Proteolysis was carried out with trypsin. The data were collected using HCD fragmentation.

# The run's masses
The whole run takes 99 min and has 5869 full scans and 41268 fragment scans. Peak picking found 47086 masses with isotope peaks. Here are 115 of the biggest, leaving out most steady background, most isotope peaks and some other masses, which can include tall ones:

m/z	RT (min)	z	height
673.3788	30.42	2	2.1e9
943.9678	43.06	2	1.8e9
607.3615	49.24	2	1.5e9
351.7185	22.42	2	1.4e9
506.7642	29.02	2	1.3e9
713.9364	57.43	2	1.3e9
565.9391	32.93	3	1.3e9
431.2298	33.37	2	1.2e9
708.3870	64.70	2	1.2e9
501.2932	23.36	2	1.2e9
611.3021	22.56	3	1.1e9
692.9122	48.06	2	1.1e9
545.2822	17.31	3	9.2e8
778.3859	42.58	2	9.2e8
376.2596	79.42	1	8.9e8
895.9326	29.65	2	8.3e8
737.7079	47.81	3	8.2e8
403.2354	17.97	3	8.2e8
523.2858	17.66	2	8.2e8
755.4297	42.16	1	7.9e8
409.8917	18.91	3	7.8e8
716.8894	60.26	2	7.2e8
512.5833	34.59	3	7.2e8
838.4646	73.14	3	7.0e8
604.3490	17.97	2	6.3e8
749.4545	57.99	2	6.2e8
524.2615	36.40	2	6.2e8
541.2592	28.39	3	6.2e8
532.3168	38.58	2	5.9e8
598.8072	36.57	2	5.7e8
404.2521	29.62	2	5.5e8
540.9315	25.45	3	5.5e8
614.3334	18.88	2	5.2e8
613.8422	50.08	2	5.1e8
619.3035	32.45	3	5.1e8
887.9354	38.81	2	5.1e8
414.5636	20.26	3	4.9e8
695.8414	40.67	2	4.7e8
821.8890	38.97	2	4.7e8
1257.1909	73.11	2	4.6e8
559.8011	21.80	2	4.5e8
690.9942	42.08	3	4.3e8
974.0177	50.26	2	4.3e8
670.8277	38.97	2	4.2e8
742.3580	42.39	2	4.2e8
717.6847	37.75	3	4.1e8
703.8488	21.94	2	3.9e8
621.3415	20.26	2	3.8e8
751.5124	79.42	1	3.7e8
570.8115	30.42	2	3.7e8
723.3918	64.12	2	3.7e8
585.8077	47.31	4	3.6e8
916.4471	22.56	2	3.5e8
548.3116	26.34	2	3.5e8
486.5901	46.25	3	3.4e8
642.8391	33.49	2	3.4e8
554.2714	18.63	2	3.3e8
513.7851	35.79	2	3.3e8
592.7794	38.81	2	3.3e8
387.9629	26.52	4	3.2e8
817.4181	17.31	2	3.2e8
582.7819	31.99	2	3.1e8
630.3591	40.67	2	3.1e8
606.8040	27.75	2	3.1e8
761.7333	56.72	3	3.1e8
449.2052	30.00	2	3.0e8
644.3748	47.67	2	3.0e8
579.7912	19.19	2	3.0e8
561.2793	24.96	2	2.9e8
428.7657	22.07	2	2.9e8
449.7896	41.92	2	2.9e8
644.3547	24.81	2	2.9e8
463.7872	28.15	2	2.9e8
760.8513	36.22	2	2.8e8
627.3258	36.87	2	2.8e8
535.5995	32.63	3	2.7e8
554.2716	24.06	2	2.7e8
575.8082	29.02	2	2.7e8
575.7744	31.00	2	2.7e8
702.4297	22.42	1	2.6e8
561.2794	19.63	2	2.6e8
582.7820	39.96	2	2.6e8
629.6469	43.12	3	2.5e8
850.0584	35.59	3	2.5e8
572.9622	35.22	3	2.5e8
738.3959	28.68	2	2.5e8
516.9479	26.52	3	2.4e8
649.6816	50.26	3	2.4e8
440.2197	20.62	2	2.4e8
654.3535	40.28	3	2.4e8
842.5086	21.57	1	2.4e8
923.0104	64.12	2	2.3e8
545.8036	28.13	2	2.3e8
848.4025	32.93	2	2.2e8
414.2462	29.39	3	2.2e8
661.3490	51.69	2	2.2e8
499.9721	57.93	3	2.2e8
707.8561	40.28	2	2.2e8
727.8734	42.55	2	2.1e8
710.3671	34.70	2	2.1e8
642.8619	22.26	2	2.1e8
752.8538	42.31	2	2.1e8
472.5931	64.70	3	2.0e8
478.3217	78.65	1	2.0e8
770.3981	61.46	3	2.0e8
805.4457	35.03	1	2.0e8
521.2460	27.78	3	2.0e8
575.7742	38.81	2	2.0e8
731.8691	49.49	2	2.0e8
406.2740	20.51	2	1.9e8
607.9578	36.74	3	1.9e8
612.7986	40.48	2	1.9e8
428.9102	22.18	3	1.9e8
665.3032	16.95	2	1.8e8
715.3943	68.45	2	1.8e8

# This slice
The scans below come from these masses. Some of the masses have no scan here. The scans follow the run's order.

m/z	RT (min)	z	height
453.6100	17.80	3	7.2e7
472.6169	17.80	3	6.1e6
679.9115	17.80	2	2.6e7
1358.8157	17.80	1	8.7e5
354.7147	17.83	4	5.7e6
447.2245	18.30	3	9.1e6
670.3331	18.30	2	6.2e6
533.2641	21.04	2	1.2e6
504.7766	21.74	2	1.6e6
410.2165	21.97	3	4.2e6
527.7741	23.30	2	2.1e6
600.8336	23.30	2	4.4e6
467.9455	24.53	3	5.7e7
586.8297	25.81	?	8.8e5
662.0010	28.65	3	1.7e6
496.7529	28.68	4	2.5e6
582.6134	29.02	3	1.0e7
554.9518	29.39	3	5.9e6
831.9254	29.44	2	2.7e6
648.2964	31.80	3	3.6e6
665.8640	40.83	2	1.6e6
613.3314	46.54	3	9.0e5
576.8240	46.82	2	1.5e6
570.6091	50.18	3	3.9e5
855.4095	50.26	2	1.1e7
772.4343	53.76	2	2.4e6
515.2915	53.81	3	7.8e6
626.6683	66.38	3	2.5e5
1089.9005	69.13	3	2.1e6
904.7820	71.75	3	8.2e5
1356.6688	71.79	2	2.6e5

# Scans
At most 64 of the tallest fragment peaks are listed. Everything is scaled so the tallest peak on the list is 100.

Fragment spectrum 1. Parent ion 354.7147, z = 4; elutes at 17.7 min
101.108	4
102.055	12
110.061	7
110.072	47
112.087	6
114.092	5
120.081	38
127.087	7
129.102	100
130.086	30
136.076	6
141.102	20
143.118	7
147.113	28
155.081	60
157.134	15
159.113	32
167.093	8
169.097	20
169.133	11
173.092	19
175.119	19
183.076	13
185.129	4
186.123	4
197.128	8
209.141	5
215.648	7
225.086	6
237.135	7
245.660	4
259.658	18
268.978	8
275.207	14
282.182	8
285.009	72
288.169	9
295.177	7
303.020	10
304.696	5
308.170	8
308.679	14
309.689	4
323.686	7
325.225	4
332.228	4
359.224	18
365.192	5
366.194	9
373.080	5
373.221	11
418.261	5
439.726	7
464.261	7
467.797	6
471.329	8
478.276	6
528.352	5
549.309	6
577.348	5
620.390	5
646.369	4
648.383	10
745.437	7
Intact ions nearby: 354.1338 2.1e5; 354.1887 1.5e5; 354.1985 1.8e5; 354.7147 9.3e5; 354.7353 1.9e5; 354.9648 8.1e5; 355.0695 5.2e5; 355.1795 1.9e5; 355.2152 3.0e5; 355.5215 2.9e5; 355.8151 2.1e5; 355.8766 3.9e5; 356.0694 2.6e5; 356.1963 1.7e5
Best match: EAPAIVH[+57.0215]AVPVKK
Chance of being right: 30%
Next best: EAPAIVHAVPVK[+57.0215]K (confidence 10%); something unlisted (confidence 60%)
What each peak is for the first candidate:
101.108	4	Imm-K
102.055	12	a1
110.061	7	?
110.072	47	Imm-H
112.087	6	?
114.092	5	?
120.081	38	?
127.087	7	?
129.102	100	y1-H2O
130.086	30	y1-NH3
136.076	6	?
141.102	20	?
143.118	7	?
147.113	28	y1
155.081	60	?
157.134	15	?
159.113	32	?
167.093	8	?
169.097	20	?
169.133	11	?
173.092	19	a2
175.119	19	?
183.076	13	b2-H2O
185.129	4	?
186.123	4	?
197.128	8	?
209.141	5	?
215.648	7	?
225.086	6	?
237.135	7	?
245.660	4	?
259.658	18	?
268.978	8	?
275.207	14	y2
282.182	8	internal PAI
285.009	72	?
288.169	9	?
295.177	7	?
303.020	10	?
304.696	5	y11⁴⁺
308.170	8	?
308.679	14	?
309.689	4	?
323.686	7	?
325.225	4	internal PVK
332.228	4	?
359.224	18	?
365.192	5	internal VH[+57.0215]A
366.194	9	?
373.080	5	?
373.221	11	?
418.261	5	y7²⁺
439.726	7	?
464.261	7	internal VH[+57.0215]AV
467.797	6	y8²⁺
471.329	8	y4
478.276	6	internal AIVH[+57.0215]
528.352	5	?
549.309	6	?
577.348	5	?
620.390	5	?
646.369	4	internal PAIVH[+57.0215]A
648.383	10	?
745.437	7	?

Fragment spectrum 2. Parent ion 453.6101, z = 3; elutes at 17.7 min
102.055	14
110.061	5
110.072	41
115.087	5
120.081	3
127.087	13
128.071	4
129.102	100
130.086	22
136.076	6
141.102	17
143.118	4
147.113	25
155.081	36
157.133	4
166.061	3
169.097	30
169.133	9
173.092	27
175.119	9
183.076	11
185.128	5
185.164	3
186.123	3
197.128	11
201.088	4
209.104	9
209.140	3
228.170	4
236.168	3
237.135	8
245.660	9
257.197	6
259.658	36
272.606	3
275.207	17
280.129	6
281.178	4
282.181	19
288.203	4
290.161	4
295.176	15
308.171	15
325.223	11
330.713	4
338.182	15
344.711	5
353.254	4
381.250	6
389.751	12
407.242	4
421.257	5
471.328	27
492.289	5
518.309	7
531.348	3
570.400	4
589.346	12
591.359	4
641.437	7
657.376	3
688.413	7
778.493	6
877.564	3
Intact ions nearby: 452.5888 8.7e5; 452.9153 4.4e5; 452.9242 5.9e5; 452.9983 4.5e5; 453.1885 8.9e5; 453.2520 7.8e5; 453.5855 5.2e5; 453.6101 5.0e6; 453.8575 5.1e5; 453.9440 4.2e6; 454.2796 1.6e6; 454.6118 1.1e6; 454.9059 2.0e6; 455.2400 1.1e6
Best match: EAPAIVHAVPVKK
Chance of being right: 99%
What each peak is:
102.055	14	a1
110.061	5	?
110.072	41	Imm-H
115.087	5	?
120.081	3	?
127.087	13	?
128.071	4	?
129.102	100	y1-H2O
130.086	22	y1-NH3
136.076	6	?
141.102	17	?
143.118	4	?
147.113	25	y1
155.081	36	?
157.133	4	?
166.061	3	?
169.097	30	?
169.133	9	?
173.092	27	a2
175.119	9	?
183.076	11	b2-H2O
185.128	5	?
185.164	3	?
186.123	3	?
197.128	11	?
201.088	4	b2
209.104	9	?
209.140	3	?
228.170	4	?
236.168	3	y4²⁺
237.135	8	?
245.660	9	?
257.197	6	y2-H2O
259.658	36	?
272.606	3	?
275.207	17	y2
280.129	6	b3-H2O
281.178	4	?
282.181	19	internal PAI
288.203	4	?
290.161	4	?
295.176	15	?
308.171	15	internal VHA
325.223	11	internal PVK
330.713	4	?
338.182	15	?
344.711	5	?
353.254	4	?
381.250	6	internal PAIV
389.751	12	y7²⁺
407.242	4	internal VHAV
421.257	5	internal AIVH
471.328	27	y4
492.289	5	?
518.309	7	internal PAIVH
531.348	3	y10²⁺
570.400	4	y5
589.346	12	internal PAIVHA
591.359	4	?
641.437	7	y6
657.376	3	?
688.413	7	?
778.493	6	y7
877.564	3	y8

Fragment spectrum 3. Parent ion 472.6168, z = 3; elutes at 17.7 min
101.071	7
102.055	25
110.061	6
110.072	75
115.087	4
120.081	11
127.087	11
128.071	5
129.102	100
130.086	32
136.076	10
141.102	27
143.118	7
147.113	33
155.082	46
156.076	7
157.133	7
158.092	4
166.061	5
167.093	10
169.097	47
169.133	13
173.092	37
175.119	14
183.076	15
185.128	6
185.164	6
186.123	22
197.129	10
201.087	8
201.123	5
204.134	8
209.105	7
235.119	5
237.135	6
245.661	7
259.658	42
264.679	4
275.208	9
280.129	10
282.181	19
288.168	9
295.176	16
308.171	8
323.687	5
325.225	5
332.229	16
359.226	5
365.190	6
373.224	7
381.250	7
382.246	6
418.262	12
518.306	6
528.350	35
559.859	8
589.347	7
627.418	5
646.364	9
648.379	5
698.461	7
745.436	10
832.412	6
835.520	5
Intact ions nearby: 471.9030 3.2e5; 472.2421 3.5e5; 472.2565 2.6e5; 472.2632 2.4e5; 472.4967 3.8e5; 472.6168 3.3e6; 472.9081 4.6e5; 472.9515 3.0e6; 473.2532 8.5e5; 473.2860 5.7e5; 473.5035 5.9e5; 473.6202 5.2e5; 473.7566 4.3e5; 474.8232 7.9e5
Relative to scan 2, this peptide measures about 57.02 Da heavier. The peaks in common include that scan's b2 and y1. Shifted by that mass, divided by the ion's charge: scan 2's y2 to 332.229, y4 to 528.350, y4²⁺ to 264.679, y5 to 627.418, y6 to 698.461.
Best match: EAPAIVHAVPVK[+57.0215]K
Chance of being right: 75%
Next best: something unlisted (confidence 25%)
What each peak is:
101.071	7	?
102.055	25	a1
110.061	6	?
110.072	75	Imm-H
115.087	4	?
120.081	11	?
127.087	11	?
128.071	5	?
129.102	100	y1-H2O
130.086	32	y1-NH3
136.076	10	?
141.102	27	?
143.118	7	?
147.113	33	y1
155.082	46	?
156.076	7	?
157.133	7	?
158.092	4	?
166.061	5	?
167.093	10	?
169.097	47	?
169.133	13	?
173.092	37	a2
175.119	14	?
183.076	15	b2-H2O
185.128	6	?
185.164	6	?
186.123	22	?
197.129	10	?
201.087	8	b2
201.123	5	?
204.134	8	?
209.105	7	?
235.119	5	?
237.135	6	?
245.661	7	?
259.658	42	?
264.679	4	y4²⁺
275.208	9	?
280.129	10	b3-H2O
282.181	19	internal PAI
288.168	9	?
295.176	16	?
308.171	8	internal VHA
323.687	5	?
325.225	5	?
332.229	16	y2
359.226	5	?
365.190	6	?
373.224	7	?
381.250	7	internal PAIV
382.246	6	internal PVK[+57.0215]
418.262	12	y7²⁺
518.306	6	internal PAIVH
528.350	35	y4
559.859	8	y10²⁺
589.347	7	internal PAIVHA
627.418	5	y5
646.364	9	?
648.379	5	?
698.461	7	y6
745.436	10	?
832.412	6	?
835.520	5	y7

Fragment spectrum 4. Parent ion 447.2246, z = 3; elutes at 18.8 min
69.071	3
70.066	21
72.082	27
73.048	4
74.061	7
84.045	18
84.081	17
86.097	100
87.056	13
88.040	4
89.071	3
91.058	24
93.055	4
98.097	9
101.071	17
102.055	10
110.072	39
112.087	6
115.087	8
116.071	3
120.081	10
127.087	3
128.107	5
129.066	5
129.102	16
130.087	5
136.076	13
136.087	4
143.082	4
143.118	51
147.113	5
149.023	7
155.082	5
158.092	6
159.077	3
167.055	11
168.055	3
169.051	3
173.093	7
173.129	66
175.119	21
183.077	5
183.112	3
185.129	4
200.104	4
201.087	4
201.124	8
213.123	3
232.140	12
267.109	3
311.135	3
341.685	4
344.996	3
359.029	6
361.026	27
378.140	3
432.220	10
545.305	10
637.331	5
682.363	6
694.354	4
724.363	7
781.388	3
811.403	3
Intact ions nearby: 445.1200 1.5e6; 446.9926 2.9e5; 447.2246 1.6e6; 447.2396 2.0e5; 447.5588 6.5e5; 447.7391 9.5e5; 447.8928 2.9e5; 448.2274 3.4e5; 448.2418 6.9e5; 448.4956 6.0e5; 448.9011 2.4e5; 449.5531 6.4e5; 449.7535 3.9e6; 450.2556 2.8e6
Best match: SLEAQEHLAEGR
Chance of being right: 99%
What each peak is:
69.071	3	?
70.066	21	?
72.082	27	?
73.048	4	?
74.061	7	?
84.045	18	Imm-E-H2O
84.081	17	?
86.097	100	Imm-L/I
87.056	13	?
88.040	4	?
89.071	3	?
91.058	24	?
93.055	4	?
98.097	9	?
101.071	17	Imm-Q
102.055	10	Imm-E
110.072	39	Imm-H
112.087	6	Imm-R-NH3
115.087	8	?
116.071	3	?
120.081	10	?
127.087	3	?
128.107	5	?
129.066	5	?
129.102	16	?
130.087	5	?
136.076	13	?
136.087	4	?
143.082	4	?
143.118	51	?
147.113	5	?
149.023	7	?
155.082	5	?
158.092	6	y1-NH3
159.077	3	?
167.055	11	?
168.055	3	?
169.051	3	?
173.093	7	?
173.129	66	a2
175.119	21	y1
183.077	5	?
183.112	3	b2-H2O
185.129	4	?
200.104	4	?
201.087	4	?
201.124	8	b2
213.123	3	?
232.140	12	y2
267.109	3	?
311.135	3	?
341.685	4	y6²⁺
344.996	3	?
359.029	6	?
361.026	27	?
378.140	3	?
432.220	10	y4
545.305	10	y5
637.331	5	?
682.363	6	y6
694.354	4	?
724.363	7	?
781.388	3	?
811.403	3	y7

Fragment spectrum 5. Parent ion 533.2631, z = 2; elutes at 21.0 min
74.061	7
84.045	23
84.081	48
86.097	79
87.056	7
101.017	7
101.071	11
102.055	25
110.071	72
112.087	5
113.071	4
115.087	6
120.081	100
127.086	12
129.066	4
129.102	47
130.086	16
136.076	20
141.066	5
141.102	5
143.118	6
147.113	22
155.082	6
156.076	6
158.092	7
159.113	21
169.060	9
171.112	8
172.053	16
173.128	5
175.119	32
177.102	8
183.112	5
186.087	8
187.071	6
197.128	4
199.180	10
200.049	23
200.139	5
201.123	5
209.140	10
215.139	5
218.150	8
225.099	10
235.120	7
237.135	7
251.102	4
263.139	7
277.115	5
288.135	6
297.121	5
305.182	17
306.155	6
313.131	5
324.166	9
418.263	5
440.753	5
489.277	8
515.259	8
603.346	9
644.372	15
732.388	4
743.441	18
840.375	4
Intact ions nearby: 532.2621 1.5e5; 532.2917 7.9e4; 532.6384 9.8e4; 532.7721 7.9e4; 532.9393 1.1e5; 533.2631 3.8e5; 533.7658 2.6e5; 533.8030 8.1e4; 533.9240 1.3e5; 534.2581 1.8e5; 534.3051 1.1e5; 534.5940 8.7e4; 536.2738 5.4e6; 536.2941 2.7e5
Best match: EGFEGQISAK
Chance of being right: 99%
What each peak is:
74.061	7	?
84.045	23	Imm-E-H2O
84.081	48	Imm-K-NH3
86.097	79	Imm-L/I
87.056	7	?
101.017	7	?
101.071	11	Imm-Q
102.055	25	a1
110.071	72	?
112.087	5	?
113.071	4	?
115.087	6	?
120.081	100	Imm-F
127.086	12	?
129.066	4	?
129.102	47	y1-H2O
130.086	16	y1-NH3
136.076	20	?
141.066	5	?
141.102	5	?
143.118	6	?
147.113	22	y1
155.082	6	?
156.076	6	?
158.092	7	?
159.113	21	?
169.060	9	b2-H2O
171.112	8	?
172.053	16	?
173.128	5	?
175.119	32	?
177.102	8	?
183.112	5	?
186.087	8	?
187.071	6	b2
197.128	4	?
199.180	10	?
200.049	23	?
200.139	5	y2-H2O
201.123	5	y2-NH3
209.140	10	?
215.139	5	?
218.150	8	y2
225.099	10	?
235.120	7	?
237.135	7	?
251.102	4	?
263.139	7	?
277.115	5	?
288.135	6	?
297.121	5	?
305.182	17	y3
306.155	6	?
313.131	5	?
324.166	9	?
418.263	5	y4
440.753	5	?
489.277	8	?
515.259	8	?
603.346	9	y6
644.372	15	?
732.388	4	y7
743.441	18	?
840.375	4	?

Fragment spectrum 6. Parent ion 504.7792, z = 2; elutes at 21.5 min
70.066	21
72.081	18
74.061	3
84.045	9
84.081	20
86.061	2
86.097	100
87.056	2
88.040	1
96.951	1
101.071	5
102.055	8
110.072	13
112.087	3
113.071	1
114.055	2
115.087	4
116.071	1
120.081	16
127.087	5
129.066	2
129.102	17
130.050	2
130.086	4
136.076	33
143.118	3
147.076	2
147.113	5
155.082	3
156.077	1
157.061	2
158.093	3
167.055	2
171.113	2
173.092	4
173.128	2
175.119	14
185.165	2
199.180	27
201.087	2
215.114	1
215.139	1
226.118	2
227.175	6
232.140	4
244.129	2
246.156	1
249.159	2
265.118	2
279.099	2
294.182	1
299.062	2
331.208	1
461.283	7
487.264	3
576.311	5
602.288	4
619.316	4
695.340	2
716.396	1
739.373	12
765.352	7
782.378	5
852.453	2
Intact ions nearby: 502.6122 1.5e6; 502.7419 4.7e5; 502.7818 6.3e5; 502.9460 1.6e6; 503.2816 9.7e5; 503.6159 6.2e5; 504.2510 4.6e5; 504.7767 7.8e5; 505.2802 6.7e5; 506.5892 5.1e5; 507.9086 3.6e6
Best match: no reliable match

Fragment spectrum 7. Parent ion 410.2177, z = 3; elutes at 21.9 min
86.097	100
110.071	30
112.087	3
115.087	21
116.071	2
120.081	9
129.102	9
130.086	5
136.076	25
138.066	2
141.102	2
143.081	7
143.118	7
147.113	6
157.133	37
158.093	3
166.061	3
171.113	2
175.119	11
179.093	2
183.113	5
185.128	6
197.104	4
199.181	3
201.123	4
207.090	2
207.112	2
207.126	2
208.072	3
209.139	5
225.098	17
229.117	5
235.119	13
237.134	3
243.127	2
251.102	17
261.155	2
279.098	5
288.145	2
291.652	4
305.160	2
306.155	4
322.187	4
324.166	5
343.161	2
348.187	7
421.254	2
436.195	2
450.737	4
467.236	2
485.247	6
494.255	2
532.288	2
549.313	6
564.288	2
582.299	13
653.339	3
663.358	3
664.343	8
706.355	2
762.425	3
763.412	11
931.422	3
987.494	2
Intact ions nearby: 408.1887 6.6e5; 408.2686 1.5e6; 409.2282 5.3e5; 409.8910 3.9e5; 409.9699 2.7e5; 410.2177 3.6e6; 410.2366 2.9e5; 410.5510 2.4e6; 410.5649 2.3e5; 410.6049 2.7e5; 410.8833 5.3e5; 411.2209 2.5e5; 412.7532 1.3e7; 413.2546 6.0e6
Best match: ALIDYAPHSNK
Chance of being right: 90%
What each peak is:
86.097	100	Imm-L/I
110.071	30	Imm-H
112.087	3	?
115.087	21	?
116.071	2	?
120.081	9	?
129.102	9	y1-H2O
130.086	5	y1-NH3
136.076	25	Imm-Y
138.066	2	?
141.102	2	?
143.081	7	?
143.118	7	?
147.113	6	y1
157.133	37	a2
158.093	3	?
166.061	3	?
171.113	2	?
175.119	11	?
179.093	2	?
183.113	5	?
185.128	6	b2
197.104	4	internal HS-CO
199.181	3	?
201.123	4	internal ID-CO
207.090	2	?
207.112	2	?
207.126	2	internal PH-CO
208.072	3	?
209.139	5	?
225.098	17	internal HS
229.117	5	internal ID
235.119	13	internal PH
237.134	3	?
243.127	2	y4²⁺
251.102	17	internal DY-CO
261.155	2	y2
279.098	5	internal DY
288.145	2	?
291.652	4	y5²⁺
305.160	2	?
306.155	4	internal APH
322.187	4	?
324.166	5	?
343.161	2	?
348.187	7	y3
421.254	2	?
436.195	2	internal PHSN
450.737	4	?
467.236	2	y4-H2O
485.247	6	y4
494.255	2	?
532.288	2	?
549.313	6	?
564.288	2	y5-H2O
582.299	13	y5
653.339	3	y6
663.358	3	?
664.343	8	?
706.355	2	?
762.425	3	?
763.412	11	?
931.422	3	y8
987.494	2	?

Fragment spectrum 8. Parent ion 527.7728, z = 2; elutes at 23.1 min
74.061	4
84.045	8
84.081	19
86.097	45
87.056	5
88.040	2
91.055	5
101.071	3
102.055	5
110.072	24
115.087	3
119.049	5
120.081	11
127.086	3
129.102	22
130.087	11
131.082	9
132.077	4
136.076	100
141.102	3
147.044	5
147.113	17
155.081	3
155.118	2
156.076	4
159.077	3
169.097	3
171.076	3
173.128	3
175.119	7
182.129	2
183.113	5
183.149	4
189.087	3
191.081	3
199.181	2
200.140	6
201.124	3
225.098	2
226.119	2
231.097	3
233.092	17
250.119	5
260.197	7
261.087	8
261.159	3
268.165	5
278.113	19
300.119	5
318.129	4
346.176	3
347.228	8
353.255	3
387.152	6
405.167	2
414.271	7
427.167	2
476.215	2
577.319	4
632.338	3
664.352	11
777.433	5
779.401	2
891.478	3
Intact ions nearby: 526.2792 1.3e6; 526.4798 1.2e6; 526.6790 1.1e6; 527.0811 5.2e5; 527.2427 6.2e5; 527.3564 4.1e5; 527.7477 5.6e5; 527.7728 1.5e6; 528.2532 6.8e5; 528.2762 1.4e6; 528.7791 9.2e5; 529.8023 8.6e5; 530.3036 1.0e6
Best match: YNISTESIK
Chance of being right: 99%
What each peak is:
74.061	4	Imm-T
84.045	8	Imm-E-H2O
84.081	19	Imm-K-NH3
86.097	45	Imm-L/I
87.056	5	Imm-N
88.040	2	?
91.055	5	?
101.071	3	?
102.055	5	Imm-E
110.072	24	?
115.087	3	?
119.049	5	?
120.081	11	?
127.086	3	?
129.102	22	y1-H2O
130.087	11	y1-NH3
131.082	9	?
132.077	4	?
136.076	100	Imm-Y
141.102	3	?
147.044	5	?
147.113	17	y1
155.081	3	?
155.118	2	?
156.076	4	?
159.077	3	?
169.097	3	?
171.076	3	internal ST-H2O
173.128	3	internal IS-CO
175.119	7	?
182.129	2	?
183.113	5	internal IS-H2O
183.149	4	?
189.087	3	internal ST
191.081	3	?
199.181	2	?
200.140	6	?
201.124	3	internal IS
225.098	2	?
226.119	2	?
231.097	3	internal TE
233.092	17	?
250.119	5	a2
260.197	7	y2
261.087	8	b2-NH3
261.159	3	?
268.165	5	?
278.113	19	b2
300.119	5	internal STE-H2O
318.129	4	internal STE
346.176	3	?
347.228	8	y3
353.255	3	?
387.152	6	?
405.167	2	?
414.271	7	?
427.167	2	?
476.215	2	?
577.319	4	y5
632.338	3	?
664.352	11	y6
777.433	5	y7
779.401	2	?
891.478	3	y8

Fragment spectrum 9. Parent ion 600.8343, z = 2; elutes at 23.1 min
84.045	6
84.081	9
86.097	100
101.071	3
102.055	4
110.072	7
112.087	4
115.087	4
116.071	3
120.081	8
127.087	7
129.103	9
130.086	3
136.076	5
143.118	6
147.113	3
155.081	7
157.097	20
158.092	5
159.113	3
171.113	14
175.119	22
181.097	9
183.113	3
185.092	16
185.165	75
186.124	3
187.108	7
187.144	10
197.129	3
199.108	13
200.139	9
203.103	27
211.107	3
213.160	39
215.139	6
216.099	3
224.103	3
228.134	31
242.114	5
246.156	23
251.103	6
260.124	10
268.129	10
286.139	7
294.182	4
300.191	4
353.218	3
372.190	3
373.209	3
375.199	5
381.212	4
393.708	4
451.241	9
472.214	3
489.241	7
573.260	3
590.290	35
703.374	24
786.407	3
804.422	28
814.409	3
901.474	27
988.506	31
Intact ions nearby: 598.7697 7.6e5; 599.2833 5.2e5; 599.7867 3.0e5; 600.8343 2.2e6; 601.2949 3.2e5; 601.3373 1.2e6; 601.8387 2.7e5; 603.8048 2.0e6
Best match: LVSPTITNEAR
Chance of being right: 99%
What each peak is:
84.045	6	Imm-E-H2O
84.081	9	?
86.097	100	Imm-L/I
101.071	3	?
102.055	4	Imm-E
110.072	7	?
112.087	4	Imm-R-NH3
115.087	4	?
116.071	3	?
120.081	8	?
127.087	7	?
129.103	9	?
130.086	3	?
136.076	5	?
143.118	6	?
147.113	3	?
155.081	7	?
157.097	20	internal SP-CO
158.092	5	y1-NH3
159.113	3	internal VS-CO
171.113	14	internal PT-CO
175.119	22	y1
181.097	9	internal PT-H2O
183.113	3	?
185.092	16	internal SP
185.165	75	a2
186.124	3	?
187.108	7	internal VS
187.144	10	internal TI-CO
197.129	3	internal TI-H2O
199.108	13	internal PT
200.139	9	?
203.103	27	?
211.107	3	?
213.160	39	b2
215.139	6	internal TI
216.099	3	internal TN
224.103	3	?
228.134	31	?
242.114	5	?
246.156	23	y2
251.103	6	?
260.124	10	?
268.129	10	internal SPT-H2O
286.139	7	internal SPT
294.182	4	?
300.191	4	b3
353.218	3	?
372.190	3	?
373.209	3	?
375.199	5	y3
381.212	4	?
393.708	4	y7-H2O²⁺
451.241	9	y8²⁺
472.214	3	y4-NH3
489.241	7	y4
573.260	3	y5-NH3
590.290	35	y5
703.374	24	y6
786.407	3	y7-H2O
804.422	28	y7
814.409	3	?
901.474	27	y8
988.506	31	y9

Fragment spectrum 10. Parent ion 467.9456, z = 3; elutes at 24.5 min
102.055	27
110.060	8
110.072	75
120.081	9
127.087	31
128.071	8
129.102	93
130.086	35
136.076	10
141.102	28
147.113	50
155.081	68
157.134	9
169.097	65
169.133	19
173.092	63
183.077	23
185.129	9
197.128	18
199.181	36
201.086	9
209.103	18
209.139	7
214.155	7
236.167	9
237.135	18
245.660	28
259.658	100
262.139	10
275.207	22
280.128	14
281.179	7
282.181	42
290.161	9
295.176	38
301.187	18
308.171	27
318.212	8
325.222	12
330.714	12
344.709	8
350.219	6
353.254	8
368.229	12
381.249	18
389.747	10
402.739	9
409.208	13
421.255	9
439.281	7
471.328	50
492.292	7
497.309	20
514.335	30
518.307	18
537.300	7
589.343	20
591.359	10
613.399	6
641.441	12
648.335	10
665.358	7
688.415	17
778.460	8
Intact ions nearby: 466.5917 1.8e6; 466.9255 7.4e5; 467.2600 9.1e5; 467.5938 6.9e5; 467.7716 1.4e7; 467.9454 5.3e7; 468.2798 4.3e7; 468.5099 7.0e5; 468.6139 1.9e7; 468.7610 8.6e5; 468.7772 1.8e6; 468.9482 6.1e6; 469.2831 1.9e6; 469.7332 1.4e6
Best match: no reliable match

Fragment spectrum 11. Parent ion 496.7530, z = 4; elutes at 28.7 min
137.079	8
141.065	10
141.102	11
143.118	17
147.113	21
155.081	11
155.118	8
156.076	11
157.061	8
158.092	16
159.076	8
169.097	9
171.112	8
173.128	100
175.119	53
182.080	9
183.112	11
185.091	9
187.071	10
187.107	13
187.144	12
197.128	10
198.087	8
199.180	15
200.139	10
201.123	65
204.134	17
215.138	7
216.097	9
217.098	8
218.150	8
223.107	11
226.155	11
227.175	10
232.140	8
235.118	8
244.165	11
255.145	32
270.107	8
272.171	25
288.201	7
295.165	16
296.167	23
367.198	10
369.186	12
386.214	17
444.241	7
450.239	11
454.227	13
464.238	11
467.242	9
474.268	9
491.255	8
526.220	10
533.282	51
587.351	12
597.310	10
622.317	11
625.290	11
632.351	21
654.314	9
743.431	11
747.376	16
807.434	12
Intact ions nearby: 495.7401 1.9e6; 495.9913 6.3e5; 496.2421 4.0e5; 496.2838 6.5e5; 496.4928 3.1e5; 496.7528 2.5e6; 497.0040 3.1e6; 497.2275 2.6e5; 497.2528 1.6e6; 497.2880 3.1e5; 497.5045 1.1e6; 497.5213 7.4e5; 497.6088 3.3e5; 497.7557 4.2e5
Best match: KLHEDLAGSSQADVFNPR
Chance of being right: 90%
What each peak is:
137.079	8	?
141.065	10	?
141.102	11	?
143.118	17	?
147.113	21	?
155.081	11	?
155.118	8	?
156.076	11	?
157.061	8	?
158.092	16	y1-NH3
159.076	8	?
169.097	9	?
171.112	8	?
173.128	100	?
175.119	53	y1
182.080	9	?
183.112	11	?
185.091	9	?
187.071	10	?
187.107	13	?
187.144	12	?
197.128	10	?
198.087	8	internal AGS-H2O
199.180	15	?
200.139	10	?
201.123	65	?
204.134	17	?
215.138	7	?
216.097	9	internal AGS
217.098	8	?
218.150	8	?
223.107	11	?
226.155	11	?
227.175	10	?
232.140	8	?
235.118	8	?
244.165	11	?
255.145	32	y2-NH3
270.107	8	?
272.171	25	y2
288.201	7	?
295.165	16	?
296.167	23	?
367.198	10	?
369.186	12	y3-NH3
386.214	17	y3
444.241	7	?
450.239	11	?
454.227	13	?
464.238	11	?
467.242	9	b9-H2O²⁺
474.268	9	?
491.255	8	?
526.220	10	?
533.282	51	y4
587.351	12	?
597.310	10	?
622.317	11	?
625.290	11	?
632.351	21	y5
654.314	9	?
743.431	11	?
747.376	16	y6
807.434	12	b7

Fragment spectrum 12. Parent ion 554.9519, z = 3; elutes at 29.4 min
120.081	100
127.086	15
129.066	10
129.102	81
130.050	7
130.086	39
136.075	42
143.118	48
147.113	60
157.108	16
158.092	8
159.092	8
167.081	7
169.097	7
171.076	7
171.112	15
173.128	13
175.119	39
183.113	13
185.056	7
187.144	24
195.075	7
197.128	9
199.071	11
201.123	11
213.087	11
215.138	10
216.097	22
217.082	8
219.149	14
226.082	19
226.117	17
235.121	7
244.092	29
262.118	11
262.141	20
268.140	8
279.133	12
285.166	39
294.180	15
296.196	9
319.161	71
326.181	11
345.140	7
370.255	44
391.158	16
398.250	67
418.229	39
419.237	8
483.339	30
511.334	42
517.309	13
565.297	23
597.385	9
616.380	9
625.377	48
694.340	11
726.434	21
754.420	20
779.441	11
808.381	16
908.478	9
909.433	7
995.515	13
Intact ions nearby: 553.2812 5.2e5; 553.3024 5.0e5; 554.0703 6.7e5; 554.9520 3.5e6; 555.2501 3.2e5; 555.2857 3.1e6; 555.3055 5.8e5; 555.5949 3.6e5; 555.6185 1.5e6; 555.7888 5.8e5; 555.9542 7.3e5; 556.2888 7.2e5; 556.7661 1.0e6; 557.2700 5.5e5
Best match: RQLLNETNEFVGDK
Chance of being right: 99%
What each peak is:
120.081	100	Imm-F
127.086	15	?
129.066	10	?
129.102	81	y1-H2O
130.050	7	?
130.086	39	y1-NH3
136.075	42	?
143.118	48	?
147.113	60	y1
157.108	16	?
158.092	8	?
159.092	8	?
167.081	7	?
169.097	7	?
171.076	7	?
171.112	15	?
173.128	13	?
175.119	39	?
183.113	13	?
185.056	7	?
187.144	24	?
195.075	7	?
197.128	9	?
199.071	11	?
201.123	11	?
213.087	11	?
215.138	10	?
216.097	22	internal TN
217.082	8	?
219.149	14	?
226.082	19	internal NE-H2O
226.117	17	?
235.121	7	?
244.092	29	internal NE
262.118	11	?
262.141	20	y2
268.140	8	b2-NH3
279.133	12	?
285.166	39	b2
294.180	15	?
296.196	9	?
319.161	71	y3
326.181	11	?
345.140	7	internal NET
370.255	44	a3
391.158	16	internal NEF
398.250	67	b3
418.229	39	y4
419.237	8	?
483.339	30	a4
511.334	42	b4
517.309	13	?
565.297	23	y5
597.385	9	a5
616.380	9	?
625.377	48	b5
694.340	11	y6
726.434	21	?
754.420	20	b6
779.441	11	?
808.381	16	y7
908.478	9	?
909.433	7	y8
995.515	13	?

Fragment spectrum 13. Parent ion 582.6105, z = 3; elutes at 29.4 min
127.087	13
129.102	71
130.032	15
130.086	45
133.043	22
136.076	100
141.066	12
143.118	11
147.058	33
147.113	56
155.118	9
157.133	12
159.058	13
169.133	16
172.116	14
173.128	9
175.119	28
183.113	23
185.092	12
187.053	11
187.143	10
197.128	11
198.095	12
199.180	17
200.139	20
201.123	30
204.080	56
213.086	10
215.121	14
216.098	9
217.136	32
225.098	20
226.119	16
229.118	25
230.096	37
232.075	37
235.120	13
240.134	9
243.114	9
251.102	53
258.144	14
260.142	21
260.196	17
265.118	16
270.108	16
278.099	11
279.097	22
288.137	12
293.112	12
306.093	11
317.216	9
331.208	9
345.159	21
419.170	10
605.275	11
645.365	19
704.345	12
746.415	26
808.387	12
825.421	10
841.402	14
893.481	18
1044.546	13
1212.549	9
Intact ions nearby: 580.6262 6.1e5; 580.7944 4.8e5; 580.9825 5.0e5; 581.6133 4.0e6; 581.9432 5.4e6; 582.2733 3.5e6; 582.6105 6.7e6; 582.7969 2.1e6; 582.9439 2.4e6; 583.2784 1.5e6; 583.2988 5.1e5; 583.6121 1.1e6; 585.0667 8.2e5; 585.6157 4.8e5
Best match: SHPGDFTPVC[+57.0215]TTELGK
Chance of being right: 40%
Next best: something unlisted (confidence 60%)
What each peak is:
127.087	13	?
129.102	71	y1-H2O
130.032	15	?
130.086	45	y1-NH3
133.043	22	Imm-C(cam)
136.076	100	?
141.066	12	?
143.118	11	?
147.058	33	?
147.113	56	y1
155.118	9	?
157.133	12	?
159.058	13	?
169.133	16	?
172.116	14	?
173.128	9	?
175.119	28	?
183.113	23	?
185.092	12	?
187.053	11	?
187.143	10	?
197.128	11	?
198.095	12	?
199.180	17	?
200.139	20	?
201.123	30	?
204.080	56	?
213.086	10	?
215.121	14	y4-NH3²⁺
216.098	9	?
217.136	32	?
225.098	20	b2
226.119	16	?
229.118	25	?
230.096	37	?
232.075	37	?
235.120	13	?
240.134	9	?
243.114	9	?
251.102	53	?
258.144	14	?
260.142	21	?
260.196	17	?
265.118	16	?
270.108	16	?
278.099	11	?
279.097	22	?
288.137	12	?
293.112	12	?
306.093	11	?
317.216	9	y3
331.208	9	?
345.159	21	?
419.170	10	?
605.275	11	?
645.365	19	?
704.345	12	?
746.415	26	?
808.387	12	y7
825.421	10	?
841.402	14	?
893.481	18	?
1044.546	13	?
1212.549	9	?

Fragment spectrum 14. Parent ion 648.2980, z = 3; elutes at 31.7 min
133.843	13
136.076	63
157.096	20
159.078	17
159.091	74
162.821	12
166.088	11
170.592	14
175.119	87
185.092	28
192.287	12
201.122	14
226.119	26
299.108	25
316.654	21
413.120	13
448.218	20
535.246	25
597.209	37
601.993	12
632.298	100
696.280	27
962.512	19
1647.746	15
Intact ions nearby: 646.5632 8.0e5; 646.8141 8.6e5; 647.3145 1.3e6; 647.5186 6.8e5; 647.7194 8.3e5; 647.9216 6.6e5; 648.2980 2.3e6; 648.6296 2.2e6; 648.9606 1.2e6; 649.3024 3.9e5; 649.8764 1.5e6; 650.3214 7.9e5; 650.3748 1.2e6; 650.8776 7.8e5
Best match: PSC[+57.0215]HDVITGGWTPSSADR
Chance of being right: 90%
What each peak is:
133.843	13	?
136.076	63	?
157.096	20	a2
159.078	17	?
159.091	74	Imm-W
162.821	12	?
166.088	11	?
170.592	14	?
175.119	87	y1
185.092	28	b2
192.287	12	?
201.122	14	?
226.119	26	?
299.108	25	b5²⁺
316.654	21	y6²⁺
413.120	13	?
448.218	20	y4
535.246	25	y5
597.209	37	b5
601.993	12	?
632.298	100	y6
696.280	27	b6
962.512	19	?
1647.746	15	?

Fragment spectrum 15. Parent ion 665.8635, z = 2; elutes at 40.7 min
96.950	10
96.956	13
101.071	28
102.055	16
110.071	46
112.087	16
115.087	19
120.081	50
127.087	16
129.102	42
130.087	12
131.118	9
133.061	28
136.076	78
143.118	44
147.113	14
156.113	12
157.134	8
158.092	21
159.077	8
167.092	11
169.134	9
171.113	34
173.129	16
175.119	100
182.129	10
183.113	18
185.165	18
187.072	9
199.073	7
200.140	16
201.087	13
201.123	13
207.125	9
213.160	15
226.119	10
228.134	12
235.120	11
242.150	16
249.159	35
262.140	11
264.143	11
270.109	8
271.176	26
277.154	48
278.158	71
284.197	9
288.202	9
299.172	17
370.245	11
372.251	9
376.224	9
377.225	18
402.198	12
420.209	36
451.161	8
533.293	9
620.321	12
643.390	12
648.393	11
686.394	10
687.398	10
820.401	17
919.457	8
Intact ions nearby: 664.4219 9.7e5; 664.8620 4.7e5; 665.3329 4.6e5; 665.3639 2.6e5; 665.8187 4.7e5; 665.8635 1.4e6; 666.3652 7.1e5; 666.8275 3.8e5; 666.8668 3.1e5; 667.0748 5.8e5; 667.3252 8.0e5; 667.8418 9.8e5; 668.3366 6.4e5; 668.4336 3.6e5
Best match: LGIQVAESIGTDK
Chance of being right: 99%
What each peak is:
96.950	10	?
96.956	13	?
101.071	28	Imm-Q
102.055	16	Imm-E
110.071	46	?
112.087	16	?
115.087	19	?
120.081	50	?
127.087	16	?
129.102	42	y1-H2O
130.087	12	y1-NH3
131.118	9	?
133.061	28	?
136.076	78	?
143.118	44	a2
147.113	14	y1
156.113	12	?
157.134	8	?
158.092	21	?
159.077	8	?
167.092	11	?
169.134	9	?
171.113	34	b2
173.129	16	?
175.119	100	?
182.129	10	?
183.113	18	?
185.165	18	?
187.072	9	?
199.073	7	?
200.140	16	?
201.087	13	?
201.123	13	?
207.125	9	?
213.160	15	?
226.119	10	?
228.134	12	?
235.120	11	?
242.150	16	?
249.159	35	?
262.140	11	y2
264.143	11	?
270.109	8	?
271.176	26	?
277.154	48	?
278.158	71	?
284.197	9	b3
288.202	9	?
299.172	17	?
370.245	11	?
372.251	9	?
376.224	9	?
377.225	18	?
402.198	12	y4-H2O
420.209	36	y4
451.161	8	?
533.293	9	y5
620.321	12	y6
643.390	12	?
648.393	11	?
686.394	10	?
687.398	10	?
820.401	17	y8
919.457	8	?

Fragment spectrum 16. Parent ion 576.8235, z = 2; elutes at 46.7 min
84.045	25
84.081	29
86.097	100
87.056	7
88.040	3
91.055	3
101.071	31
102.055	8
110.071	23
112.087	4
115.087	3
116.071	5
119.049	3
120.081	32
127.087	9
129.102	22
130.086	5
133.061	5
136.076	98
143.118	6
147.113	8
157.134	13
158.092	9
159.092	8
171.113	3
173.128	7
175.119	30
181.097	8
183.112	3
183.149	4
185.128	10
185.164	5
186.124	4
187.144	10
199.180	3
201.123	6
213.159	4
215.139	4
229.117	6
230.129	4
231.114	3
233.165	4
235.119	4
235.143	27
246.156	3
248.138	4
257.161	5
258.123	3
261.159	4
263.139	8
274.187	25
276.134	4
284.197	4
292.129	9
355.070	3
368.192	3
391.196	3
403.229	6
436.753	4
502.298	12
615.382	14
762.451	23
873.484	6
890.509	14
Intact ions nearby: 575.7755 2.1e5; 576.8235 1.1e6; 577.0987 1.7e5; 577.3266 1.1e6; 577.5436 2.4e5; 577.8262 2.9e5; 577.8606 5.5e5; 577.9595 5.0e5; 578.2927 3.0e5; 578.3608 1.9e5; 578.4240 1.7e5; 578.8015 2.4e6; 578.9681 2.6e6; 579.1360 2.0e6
Best match: VYQFIVEVR
Chance of being right: 99%
What each peak is:
84.045	25	Imm-E-H2O
84.081	29	?
86.097	100	Imm-L/I
87.056	7	?
88.040	3	?
91.055	3	?
101.071	31	Imm-Q
102.055	8	Imm-E
110.071	23	?
112.087	4	Imm-R-NH3
115.087	3	?
116.071	5	?
119.049	3	?
120.081	32	Imm-F
127.087	9	?
129.102	22	?
130.086	5	?
133.061	5	?
136.076	98	Imm-Y
143.118	6	?
147.113	8	?
157.134	13	?
158.092	9	y1-NH3
159.092	8	?
171.113	3	?
173.128	7	?
175.119	30	y1
181.097	8	?
183.112	3	?
183.149	4	?
185.128	10	?
185.164	5	internal IV-CO
186.124	4	?
187.144	10	?
199.180	3	?
201.123	6	internal VE-CO
213.159	4	internal IV
215.139	4	?
229.117	6	internal VE
230.129	4	?
231.114	3	?
233.165	4	internal FI-CO
235.119	4	?
235.143	27	a2
246.156	3	?
248.138	4	internal QF-CO
257.161	5	y2-NH3
258.123	3	?
261.159	4	internal FI
263.139	8	b2
274.187	25	y2
276.134	4	internal QF
284.197	4	?
292.129	9	internal YQ
355.070	3	?
368.192	3	?
391.196	3	b3
403.229	6	y3
436.753	4	y7-H2O²⁺
502.298	12	y4
615.382	14	y5
762.451	23	y6
873.484	6	y7-NH3
890.509	14	y7

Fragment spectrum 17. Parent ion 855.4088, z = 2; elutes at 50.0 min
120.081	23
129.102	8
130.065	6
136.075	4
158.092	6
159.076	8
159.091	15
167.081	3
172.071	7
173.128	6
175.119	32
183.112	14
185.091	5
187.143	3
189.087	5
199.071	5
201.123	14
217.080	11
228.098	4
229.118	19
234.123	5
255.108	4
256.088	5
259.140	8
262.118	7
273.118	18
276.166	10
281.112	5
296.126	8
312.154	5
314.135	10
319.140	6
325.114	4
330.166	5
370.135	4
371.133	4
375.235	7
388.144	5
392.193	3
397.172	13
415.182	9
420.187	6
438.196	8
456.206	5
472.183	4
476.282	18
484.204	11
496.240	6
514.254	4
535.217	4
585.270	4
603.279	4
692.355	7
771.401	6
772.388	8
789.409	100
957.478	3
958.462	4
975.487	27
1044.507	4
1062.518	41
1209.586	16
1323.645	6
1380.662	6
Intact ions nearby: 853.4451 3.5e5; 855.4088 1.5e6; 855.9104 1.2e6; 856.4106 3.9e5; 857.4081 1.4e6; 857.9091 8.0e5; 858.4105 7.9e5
Best match: LDTGNFSWPSETVTR
Chance of being right: 99%
What each peak is:
120.081	23	Imm-F
129.102	8	?
130.065	6	?
136.075	4	?
158.092	6	y1-NH3
159.076	8	internal TG
159.091	15	Imm-W
167.081	3	internal PS-H2O
172.071	7	internal GN
173.128	6	?
175.119	32	y1
183.112	14	?
185.091	5	internal PS
187.143	3	?
189.087	5	internal DT-CO
199.071	5	internal DT-H2O
201.123	14	a2
217.080	11	internal DT
228.098	4	?
229.118	19	b2
234.123	5	internal NF-CO
255.108	4	internal TGN-H2O
256.088	5	?
259.140	8	y2-NH3
262.118	7	internal NF
273.118	18	internal TGN
276.166	10	y2
281.112	5	?
296.126	8	internal PSE-H2O
312.154	5	b3-H2O
314.135	10	internal PSE
319.140	6	internal GNF
325.114	4	?
330.166	5	b3
370.135	4	?
371.133	4	?
375.235	7	y3
388.144	5	internal DTGN
392.193	3	?
397.172	13	?
415.182	9	internal PSET
420.187	6	internal TGNF
438.196	8	?
456.206	5	?
472.183	4	?
476.282	18	y4
484.204	11	b5-NH3
496.240	6	?
514.254	4	internal PSETV
535.217	4	?
585.270	4	?
603.279	4	?
692.355	7	y6
771.401	6	y7-H2O
772.388	8	y7-NH3
789.409	100	y7
957.478	3	y8-H2O
958.462	4	y8-NH3
975.487	27	y8
1044.507	4	y9-H2O
1062.518	41	y9
1209.586	16	y10
1323.645	6	?
1380.662	6	y12

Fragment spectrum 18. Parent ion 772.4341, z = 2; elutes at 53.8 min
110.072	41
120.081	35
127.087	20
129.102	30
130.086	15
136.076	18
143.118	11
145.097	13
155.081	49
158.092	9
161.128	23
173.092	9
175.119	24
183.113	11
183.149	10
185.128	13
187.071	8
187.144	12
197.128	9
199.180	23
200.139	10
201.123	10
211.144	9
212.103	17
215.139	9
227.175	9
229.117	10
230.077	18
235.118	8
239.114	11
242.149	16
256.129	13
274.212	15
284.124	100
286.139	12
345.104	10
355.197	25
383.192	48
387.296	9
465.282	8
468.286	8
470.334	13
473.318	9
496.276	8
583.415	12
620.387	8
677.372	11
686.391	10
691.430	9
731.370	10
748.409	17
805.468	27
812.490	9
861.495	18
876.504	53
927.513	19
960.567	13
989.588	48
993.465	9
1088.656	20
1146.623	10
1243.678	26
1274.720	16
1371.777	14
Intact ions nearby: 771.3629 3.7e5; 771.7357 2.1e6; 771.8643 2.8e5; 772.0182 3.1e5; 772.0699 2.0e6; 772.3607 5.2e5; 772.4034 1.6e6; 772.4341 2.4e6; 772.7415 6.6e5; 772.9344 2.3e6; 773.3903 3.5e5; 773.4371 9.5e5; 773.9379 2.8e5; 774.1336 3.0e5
Best match: ATPGEVLANAFGLRK
Chance of being right: 99%
What each peak is:
110.072	41	?
120.081	35	Imm-F
127.087	20	?
129.102	30	y1-H2O
130.086	15	y1-NH3
136.076	18	?
143.118	11	?
145.097	13	a2
155.081	49	b2-H2O
158.092	9	?
161.128	23	?
173.092	9	b2
175.119	24	?
183.113	11	?
183.149	10	?
185.128	13	?
187.071	8	?
187.144	12	?
197.128	9	?
199.180	23	?
200.139	10	?
201.123	10	?
211.144	9	?
212.103	17	?
215.139	9	?
227.175	9	?
229.117	10	?
230.077	18	?
235.118	8	?
239.114	11	?
242.149	16	a3
256.129	13	internal TPG
274.212	15	?
284.124	100	internal PGE
286.139	12	internal GEV
345.104	10	?
355.197	25	?
383.192	48	internal PGEV
387.296	9	?
465.282	8	?
468.286	8	?
470.334	13	?
473.318	9	y4
496.276	8	internal PGEVL
583.415	12	?
620.387	8	y5
677.372	11	?
686.391	10	y13²⁺
691.430	9	y6
731.370	10	?
748.409	17	?
805.468	27	y7
812.490	9	?
861.495	18	?
876.504	53	y8
927.513	19	?
960.567	13	?
989.588	48	y9
993.465	9	?
1088.656	20	y10
1146.623	10	?
1243.678	26	?
1274.720	16	y12
1371.777	14	y13

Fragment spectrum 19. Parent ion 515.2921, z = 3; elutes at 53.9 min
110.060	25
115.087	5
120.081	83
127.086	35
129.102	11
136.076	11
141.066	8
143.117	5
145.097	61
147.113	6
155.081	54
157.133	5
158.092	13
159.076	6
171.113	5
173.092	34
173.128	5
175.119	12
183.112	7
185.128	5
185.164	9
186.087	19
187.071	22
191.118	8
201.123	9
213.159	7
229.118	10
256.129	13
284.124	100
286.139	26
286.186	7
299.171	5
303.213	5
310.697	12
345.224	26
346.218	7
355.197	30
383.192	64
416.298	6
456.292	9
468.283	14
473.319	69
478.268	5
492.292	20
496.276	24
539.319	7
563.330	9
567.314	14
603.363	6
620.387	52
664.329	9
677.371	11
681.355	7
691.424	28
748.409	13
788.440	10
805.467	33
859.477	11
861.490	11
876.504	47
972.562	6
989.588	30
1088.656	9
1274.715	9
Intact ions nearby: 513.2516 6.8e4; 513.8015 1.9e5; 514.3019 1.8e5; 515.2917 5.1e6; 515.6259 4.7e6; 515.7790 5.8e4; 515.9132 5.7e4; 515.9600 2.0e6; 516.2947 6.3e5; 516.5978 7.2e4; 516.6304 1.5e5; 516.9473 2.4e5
Same neutral mass as scan 18, at another charge and at about the same time. Shared peaks include scan 18's y4, y5, y6, y7, y8, y9, y10 and y12.
Best match: ATPGEVLANAFGLRK
Chance of being right: 60%
Next best: ASPAEVLANAFGLRK (confidence 40%)
What each peak is for the first candidate:
110.060	25	?
115.087	5	?
120.081	83	Imm-F
127.086	35	?
129.102	11	y1-H2O
136.076	11	?
141.066	8	?
143.117	5	internal GL-CO
145.097	61	a2
147.113	6	y1
155.081	54	b2-H2O
157.133	5	internal LA-CO
158.092	13	internal AN-CO
159.076	6	internal GE-CO
171.113	5	internal GL
173.092	34	b2
173.128	5	?
175.119	12	?
183.112	7	?
185.128	5	internal LA
185.164	9	internal VL-CO
186.087	19	internal AN
187.071	22	internal GE
191.118	8	?
201.123	9	internal EV-CO
213.159	7	internal VL
229.118	10	internal EV
256.129	13	internal TPG
284.124	100	internal PGE
286.139	26	internal GEV
286.186	7	y2-NH3
299.171	5	internal LAN
303.213	5	y2
310.697	12	y5²⁺
345.224	26	?
346.218	7	y6²⁺
355.197	30	?
383.192	64	internal PGEV
416.298	6	y3
456.292	9	y4-NH3
468.283	14	?
473.319	69	y4
478.268	5	?
492.292	20	?
496.276	24	internal PGEVL
539.319	7	?
563.330	9	?
567.314	14	internal PGEVLA
603.363	6	y5-NH3
620.387	52	y5
664.329	9	?
677.371	11	?
681.355	7	?
691.424	28	y6
748.409	13	?
788.440	10	y7-NH3
805.467	33	y7
859.477	11	y8-NH3
861.490	11	?
876.504	47	y8
972.562	6	y9-NH3
989.588	30	y9
1088.656	9	y10
1274.715	9	y12

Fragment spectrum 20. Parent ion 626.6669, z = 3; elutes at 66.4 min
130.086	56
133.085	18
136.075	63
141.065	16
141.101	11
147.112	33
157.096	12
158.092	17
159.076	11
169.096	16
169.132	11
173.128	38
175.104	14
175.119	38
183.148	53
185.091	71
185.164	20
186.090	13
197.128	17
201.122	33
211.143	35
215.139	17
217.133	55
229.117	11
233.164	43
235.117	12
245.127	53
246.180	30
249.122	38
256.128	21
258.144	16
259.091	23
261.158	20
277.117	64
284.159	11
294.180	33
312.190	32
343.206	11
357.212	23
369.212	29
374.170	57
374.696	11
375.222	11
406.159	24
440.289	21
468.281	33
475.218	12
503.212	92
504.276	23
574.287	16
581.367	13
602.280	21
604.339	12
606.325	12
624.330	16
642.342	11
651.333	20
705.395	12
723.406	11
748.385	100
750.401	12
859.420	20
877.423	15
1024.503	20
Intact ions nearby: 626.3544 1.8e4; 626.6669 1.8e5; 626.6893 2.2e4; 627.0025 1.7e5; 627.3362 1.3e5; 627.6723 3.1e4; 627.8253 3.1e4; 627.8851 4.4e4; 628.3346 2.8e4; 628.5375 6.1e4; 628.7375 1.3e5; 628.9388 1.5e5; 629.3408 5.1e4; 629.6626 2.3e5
Best match: TTAPLTGVIFEPFEEVK
Chance of being right: 99%
What each peak is:
130.086	56	y1-NH3
133.085	18	?
136.075	63	?
141.065	16	?
141.101	11	?
147.112	33	y1
157.096	12	?
158.092	17	?
159.076	11	?
169.096	16	?
169.132	11	?
173.128	38	?
175.104	14	?
175.119	38	?
183.148	53	?
185.091	71	b2-H2O
185.164	20	?
186.090	13	?
197.128	17	?
201.122	33	?
211.143	35	?
215.139	17	?
217.133	55	?
229.117	11	?
233.164	43	?
235.117	12	?
245.127	53	?
246.180	30	y2
249.122	38	?
256.128	21	b3-H2O
258.144	16	internal TGV
259.091	23	?
261.158	20	?
277.117	64	?
284.159	11	?
294.180	33	internal PLT-H2O
312.190	32	internal PLT
343.206	11	?
357.212	23	y3-H2O
369.212	29	internal PLTG
374.170	57	internal FEP
374.696	11	y6²⁺
375.222	11	y3
406.159	24	internal FEE
440.289	21	?
468.281	33	internal PLTGV
475.218	12	?
503.212	92	internal EPFE
504.276	23	?
574.287	16	?
581.367	13	internal PLTGVI
602.280	21	internal PFEEV
604.339	12	?
606.325	12	?
624.330	16	b7-H2O
642.342	11	b7
651.333	20	y5
705.395	12	?
723.406	11	b8-H2O
748.385	100	y6
750.401	12	?
859.420	20	y7-H2O
877.423	15	y7
1024.503	20	y8

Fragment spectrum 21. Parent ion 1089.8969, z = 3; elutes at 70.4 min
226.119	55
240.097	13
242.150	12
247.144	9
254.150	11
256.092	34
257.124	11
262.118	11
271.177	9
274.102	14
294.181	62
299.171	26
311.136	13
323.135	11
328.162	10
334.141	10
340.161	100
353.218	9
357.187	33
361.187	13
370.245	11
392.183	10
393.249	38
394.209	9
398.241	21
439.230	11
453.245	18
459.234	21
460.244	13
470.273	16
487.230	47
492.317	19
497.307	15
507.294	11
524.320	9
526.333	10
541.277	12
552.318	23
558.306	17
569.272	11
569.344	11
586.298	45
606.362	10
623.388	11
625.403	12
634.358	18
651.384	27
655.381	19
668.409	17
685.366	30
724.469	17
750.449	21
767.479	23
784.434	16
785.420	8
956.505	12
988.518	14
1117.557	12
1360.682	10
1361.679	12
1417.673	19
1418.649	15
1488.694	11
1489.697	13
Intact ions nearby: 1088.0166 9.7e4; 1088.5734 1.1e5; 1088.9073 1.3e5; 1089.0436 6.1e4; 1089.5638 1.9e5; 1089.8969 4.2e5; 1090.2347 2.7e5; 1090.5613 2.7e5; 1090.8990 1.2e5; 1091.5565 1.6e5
Best match: unknown

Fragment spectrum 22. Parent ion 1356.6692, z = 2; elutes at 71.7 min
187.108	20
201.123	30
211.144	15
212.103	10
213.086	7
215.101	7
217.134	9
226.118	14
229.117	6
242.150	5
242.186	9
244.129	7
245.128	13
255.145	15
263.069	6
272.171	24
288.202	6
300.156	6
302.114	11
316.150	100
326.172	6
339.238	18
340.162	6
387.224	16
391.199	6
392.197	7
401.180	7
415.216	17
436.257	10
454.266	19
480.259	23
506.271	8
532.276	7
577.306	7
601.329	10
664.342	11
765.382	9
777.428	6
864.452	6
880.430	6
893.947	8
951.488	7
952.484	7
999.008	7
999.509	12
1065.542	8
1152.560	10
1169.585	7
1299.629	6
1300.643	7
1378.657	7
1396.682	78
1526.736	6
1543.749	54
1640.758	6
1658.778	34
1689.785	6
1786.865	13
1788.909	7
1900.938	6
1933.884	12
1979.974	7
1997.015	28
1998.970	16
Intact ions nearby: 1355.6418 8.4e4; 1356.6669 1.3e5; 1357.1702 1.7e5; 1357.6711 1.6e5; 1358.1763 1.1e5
Best match: SLDVWDPLKDFPFSNSSLSASFPR
Chance of being right: 99%
What each peak is:
187.108	20	internal DV-CO
201.123	30	b2
211.144	15	internal PL
212.103	10	?
213.086	7	internal DP
215.101	7	internal DV
217.134	9	internal FP-CO
226.118	14	?
229.117	6	internal LD
242.150	5	?
242.186	9	internal LK
244.129	7	internal KD
245.128	13	internal FP
255.145	15	y2-NH3
263.069	6	?
272.171	24	y2
288.202	6	?
300.156	6	?
302.114	11	internal WD
316.150	100	b3
326.172	6	internal DPL
339.238	18	internal PLK
340.162	6	?
387.224	16	a4
391.199	6	internal KDF
392.197	7	internal FPF
401.180	7	internal DVW
415.216	17	b4
436.257	10	?
454.266	19	internal DPLK
480.259	23	?
506.271	8	y4
532.276	7	?
577.306	7	y5
601.329	10	internal PLKDF
664.342	11	y6
765.382	9	?
777.428	6	y7
864.452	6	y8
880.430	6	?
893.947	8	y16²⁺
951.488	7	y9
952.484	7	y9 isotope
999.008	7	y18²⁺
999.509	12	y18²⁺ isotope
1065.542	8	y10
1152.560	10	y11
1169.585	7	b10
1299.629	6	y12
1300.643	7	y12 isotope
1378.657	7	y13-H2O
1396.682	78	y13
1526.736	6	y14-NH3
1543.749	54	y14
1640.758	6	y15-H2O
1658.778	34	y15
1689.785	6	?
1786.865	13	y16
1788.909	7	?
1900.938	6	?
1933.884	12	?
1979.974	7	y18-NH3
1997.015	28	y18
1998.970	16	?

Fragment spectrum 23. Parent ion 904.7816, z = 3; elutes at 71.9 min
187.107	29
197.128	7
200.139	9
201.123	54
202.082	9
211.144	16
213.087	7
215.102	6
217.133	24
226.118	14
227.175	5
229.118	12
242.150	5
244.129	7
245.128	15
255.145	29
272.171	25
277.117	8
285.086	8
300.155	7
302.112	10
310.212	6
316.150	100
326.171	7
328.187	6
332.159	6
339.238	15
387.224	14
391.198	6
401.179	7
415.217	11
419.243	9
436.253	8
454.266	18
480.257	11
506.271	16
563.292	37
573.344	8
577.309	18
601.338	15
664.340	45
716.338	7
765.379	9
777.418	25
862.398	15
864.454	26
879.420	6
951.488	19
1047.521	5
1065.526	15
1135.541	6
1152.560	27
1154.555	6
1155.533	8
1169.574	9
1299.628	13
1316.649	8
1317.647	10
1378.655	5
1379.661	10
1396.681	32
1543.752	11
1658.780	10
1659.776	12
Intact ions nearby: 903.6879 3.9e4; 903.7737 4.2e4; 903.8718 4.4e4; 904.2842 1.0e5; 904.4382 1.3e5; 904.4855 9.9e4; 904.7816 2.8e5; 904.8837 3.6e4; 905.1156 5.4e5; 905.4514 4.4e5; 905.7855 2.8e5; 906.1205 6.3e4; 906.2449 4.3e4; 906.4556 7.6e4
Same neutral mass as scan 22, at another charge and at about the same time. Shared peaks include scan 22's y8, y9, y10, y11, y12, y13, y14 and y15.
Best match: SLDVWDPLKDFPFSNSSLSASFPR
Chance of being right: 99%
What each peak is:
187.107	29	internal DV-CO
197.128	7	?
200.139	9	?
201.123	54	b2
202.082	9	internal SN
211.144	16	internal PL
213.087	7	internal DP
215.102	6	internal DV
217.133	24	?
226.118	14	?
227.175	5	?
229.118	12	internal LD
242.150	5	?
244.129	7	internal KD
245.128	15	y4-NH3²⁺
255.145	29	y2-NH3
272.171	25	y2
277.117	8	?
285.086	8	?
300.155	7	?
302.112	10	internal WD
310.212	6	?
316.150	100	b3
326.171	7	internal DPL
328.187	6	internal LDV
332.159	6	internal PFS
339.238	15	internal PLK
387.224	14	a4
391.198	6	internal KDF
401.179	7	internal DVW
415.217	11	b4
419.243	9	y3
436.253	8	?
454.266	18	internal DPLK
480.257	11	?
506.271	16	y4
563.292	37	?
573.344	8	?
577.309	18	y5
601.338	15	internal PLKDF
664.340	45	y6
716.338	7	?
765.379	9	?
777.418	25	y7
862.398	15	?
864.454	26	y8
879.420	6	?
951.488	19	y9
1047.521	5	y10-H2O
1065.526	15	y10
1135.541	6	y11-NH3
1152.560	27	y11
1154.555	6	?
1155.533	8	?
1169.574	9	b10
1299.628	13	y12
1316.649	8	b11
1317.647	10	b11 isotope
1378.655	5	?
1379.661	10	y13-NH3
1396.681	32	y13
1543.752	11	y14
1658.780	10	y15
1659.776	12	y15 isotope

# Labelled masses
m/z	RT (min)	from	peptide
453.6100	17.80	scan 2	EAPAIVHAVPVKK
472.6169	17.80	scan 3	EAPAIVHAVPVK[+57.0215]K (uncertain)
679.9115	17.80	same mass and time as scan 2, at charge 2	EAPAIVHAVPVKK
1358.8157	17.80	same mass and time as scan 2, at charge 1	EAPAIVHAVPVKK
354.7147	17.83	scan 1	EAPAIVH[+57.0215]AVPVKK (only a guess)
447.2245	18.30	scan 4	SLEAQEHLAEGR
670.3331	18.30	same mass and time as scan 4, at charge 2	SLEAQEHLAEGR
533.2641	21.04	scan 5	EGFEGQISAK
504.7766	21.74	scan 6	unlabelled
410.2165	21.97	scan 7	ALIDYAPHSNK
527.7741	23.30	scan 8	YNISTESIK
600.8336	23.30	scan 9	LVSPTITNEAR
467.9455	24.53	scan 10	unlabelled
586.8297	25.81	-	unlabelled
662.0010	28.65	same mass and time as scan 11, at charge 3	KLHEDLAGSSQADVFNPR
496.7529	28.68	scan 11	KLHEDLAGSSQADVFNPR
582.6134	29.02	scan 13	SHPGDFTPVC[+57.0215]TTELGK (only a guess)
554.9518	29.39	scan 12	RQLLNETNEFVGDK
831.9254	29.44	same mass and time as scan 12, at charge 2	RQLLNETNEFVGDK
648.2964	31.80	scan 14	PSC[+57.0215]HDVITGGWTPSSADR
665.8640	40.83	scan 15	LGIQVAESIGTDK
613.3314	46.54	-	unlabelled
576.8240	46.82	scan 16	VYQFIVEVR
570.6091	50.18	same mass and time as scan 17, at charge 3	LDTGNFSWPSETVTR
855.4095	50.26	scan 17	LDTGNFSWPSETVTR
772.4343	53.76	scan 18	ATPGEVLANAFGLRK
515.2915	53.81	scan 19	ATPGEVLANAFGLRK (uncertain)
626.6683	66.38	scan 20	TTAPLTGVIFEPFEEVK
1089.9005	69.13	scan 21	unlabelled
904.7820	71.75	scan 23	SLDVWDPLKDFPFSNSSLSASFPR
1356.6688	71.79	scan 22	SLDVWDPLKDFPFSNSSLSASFPR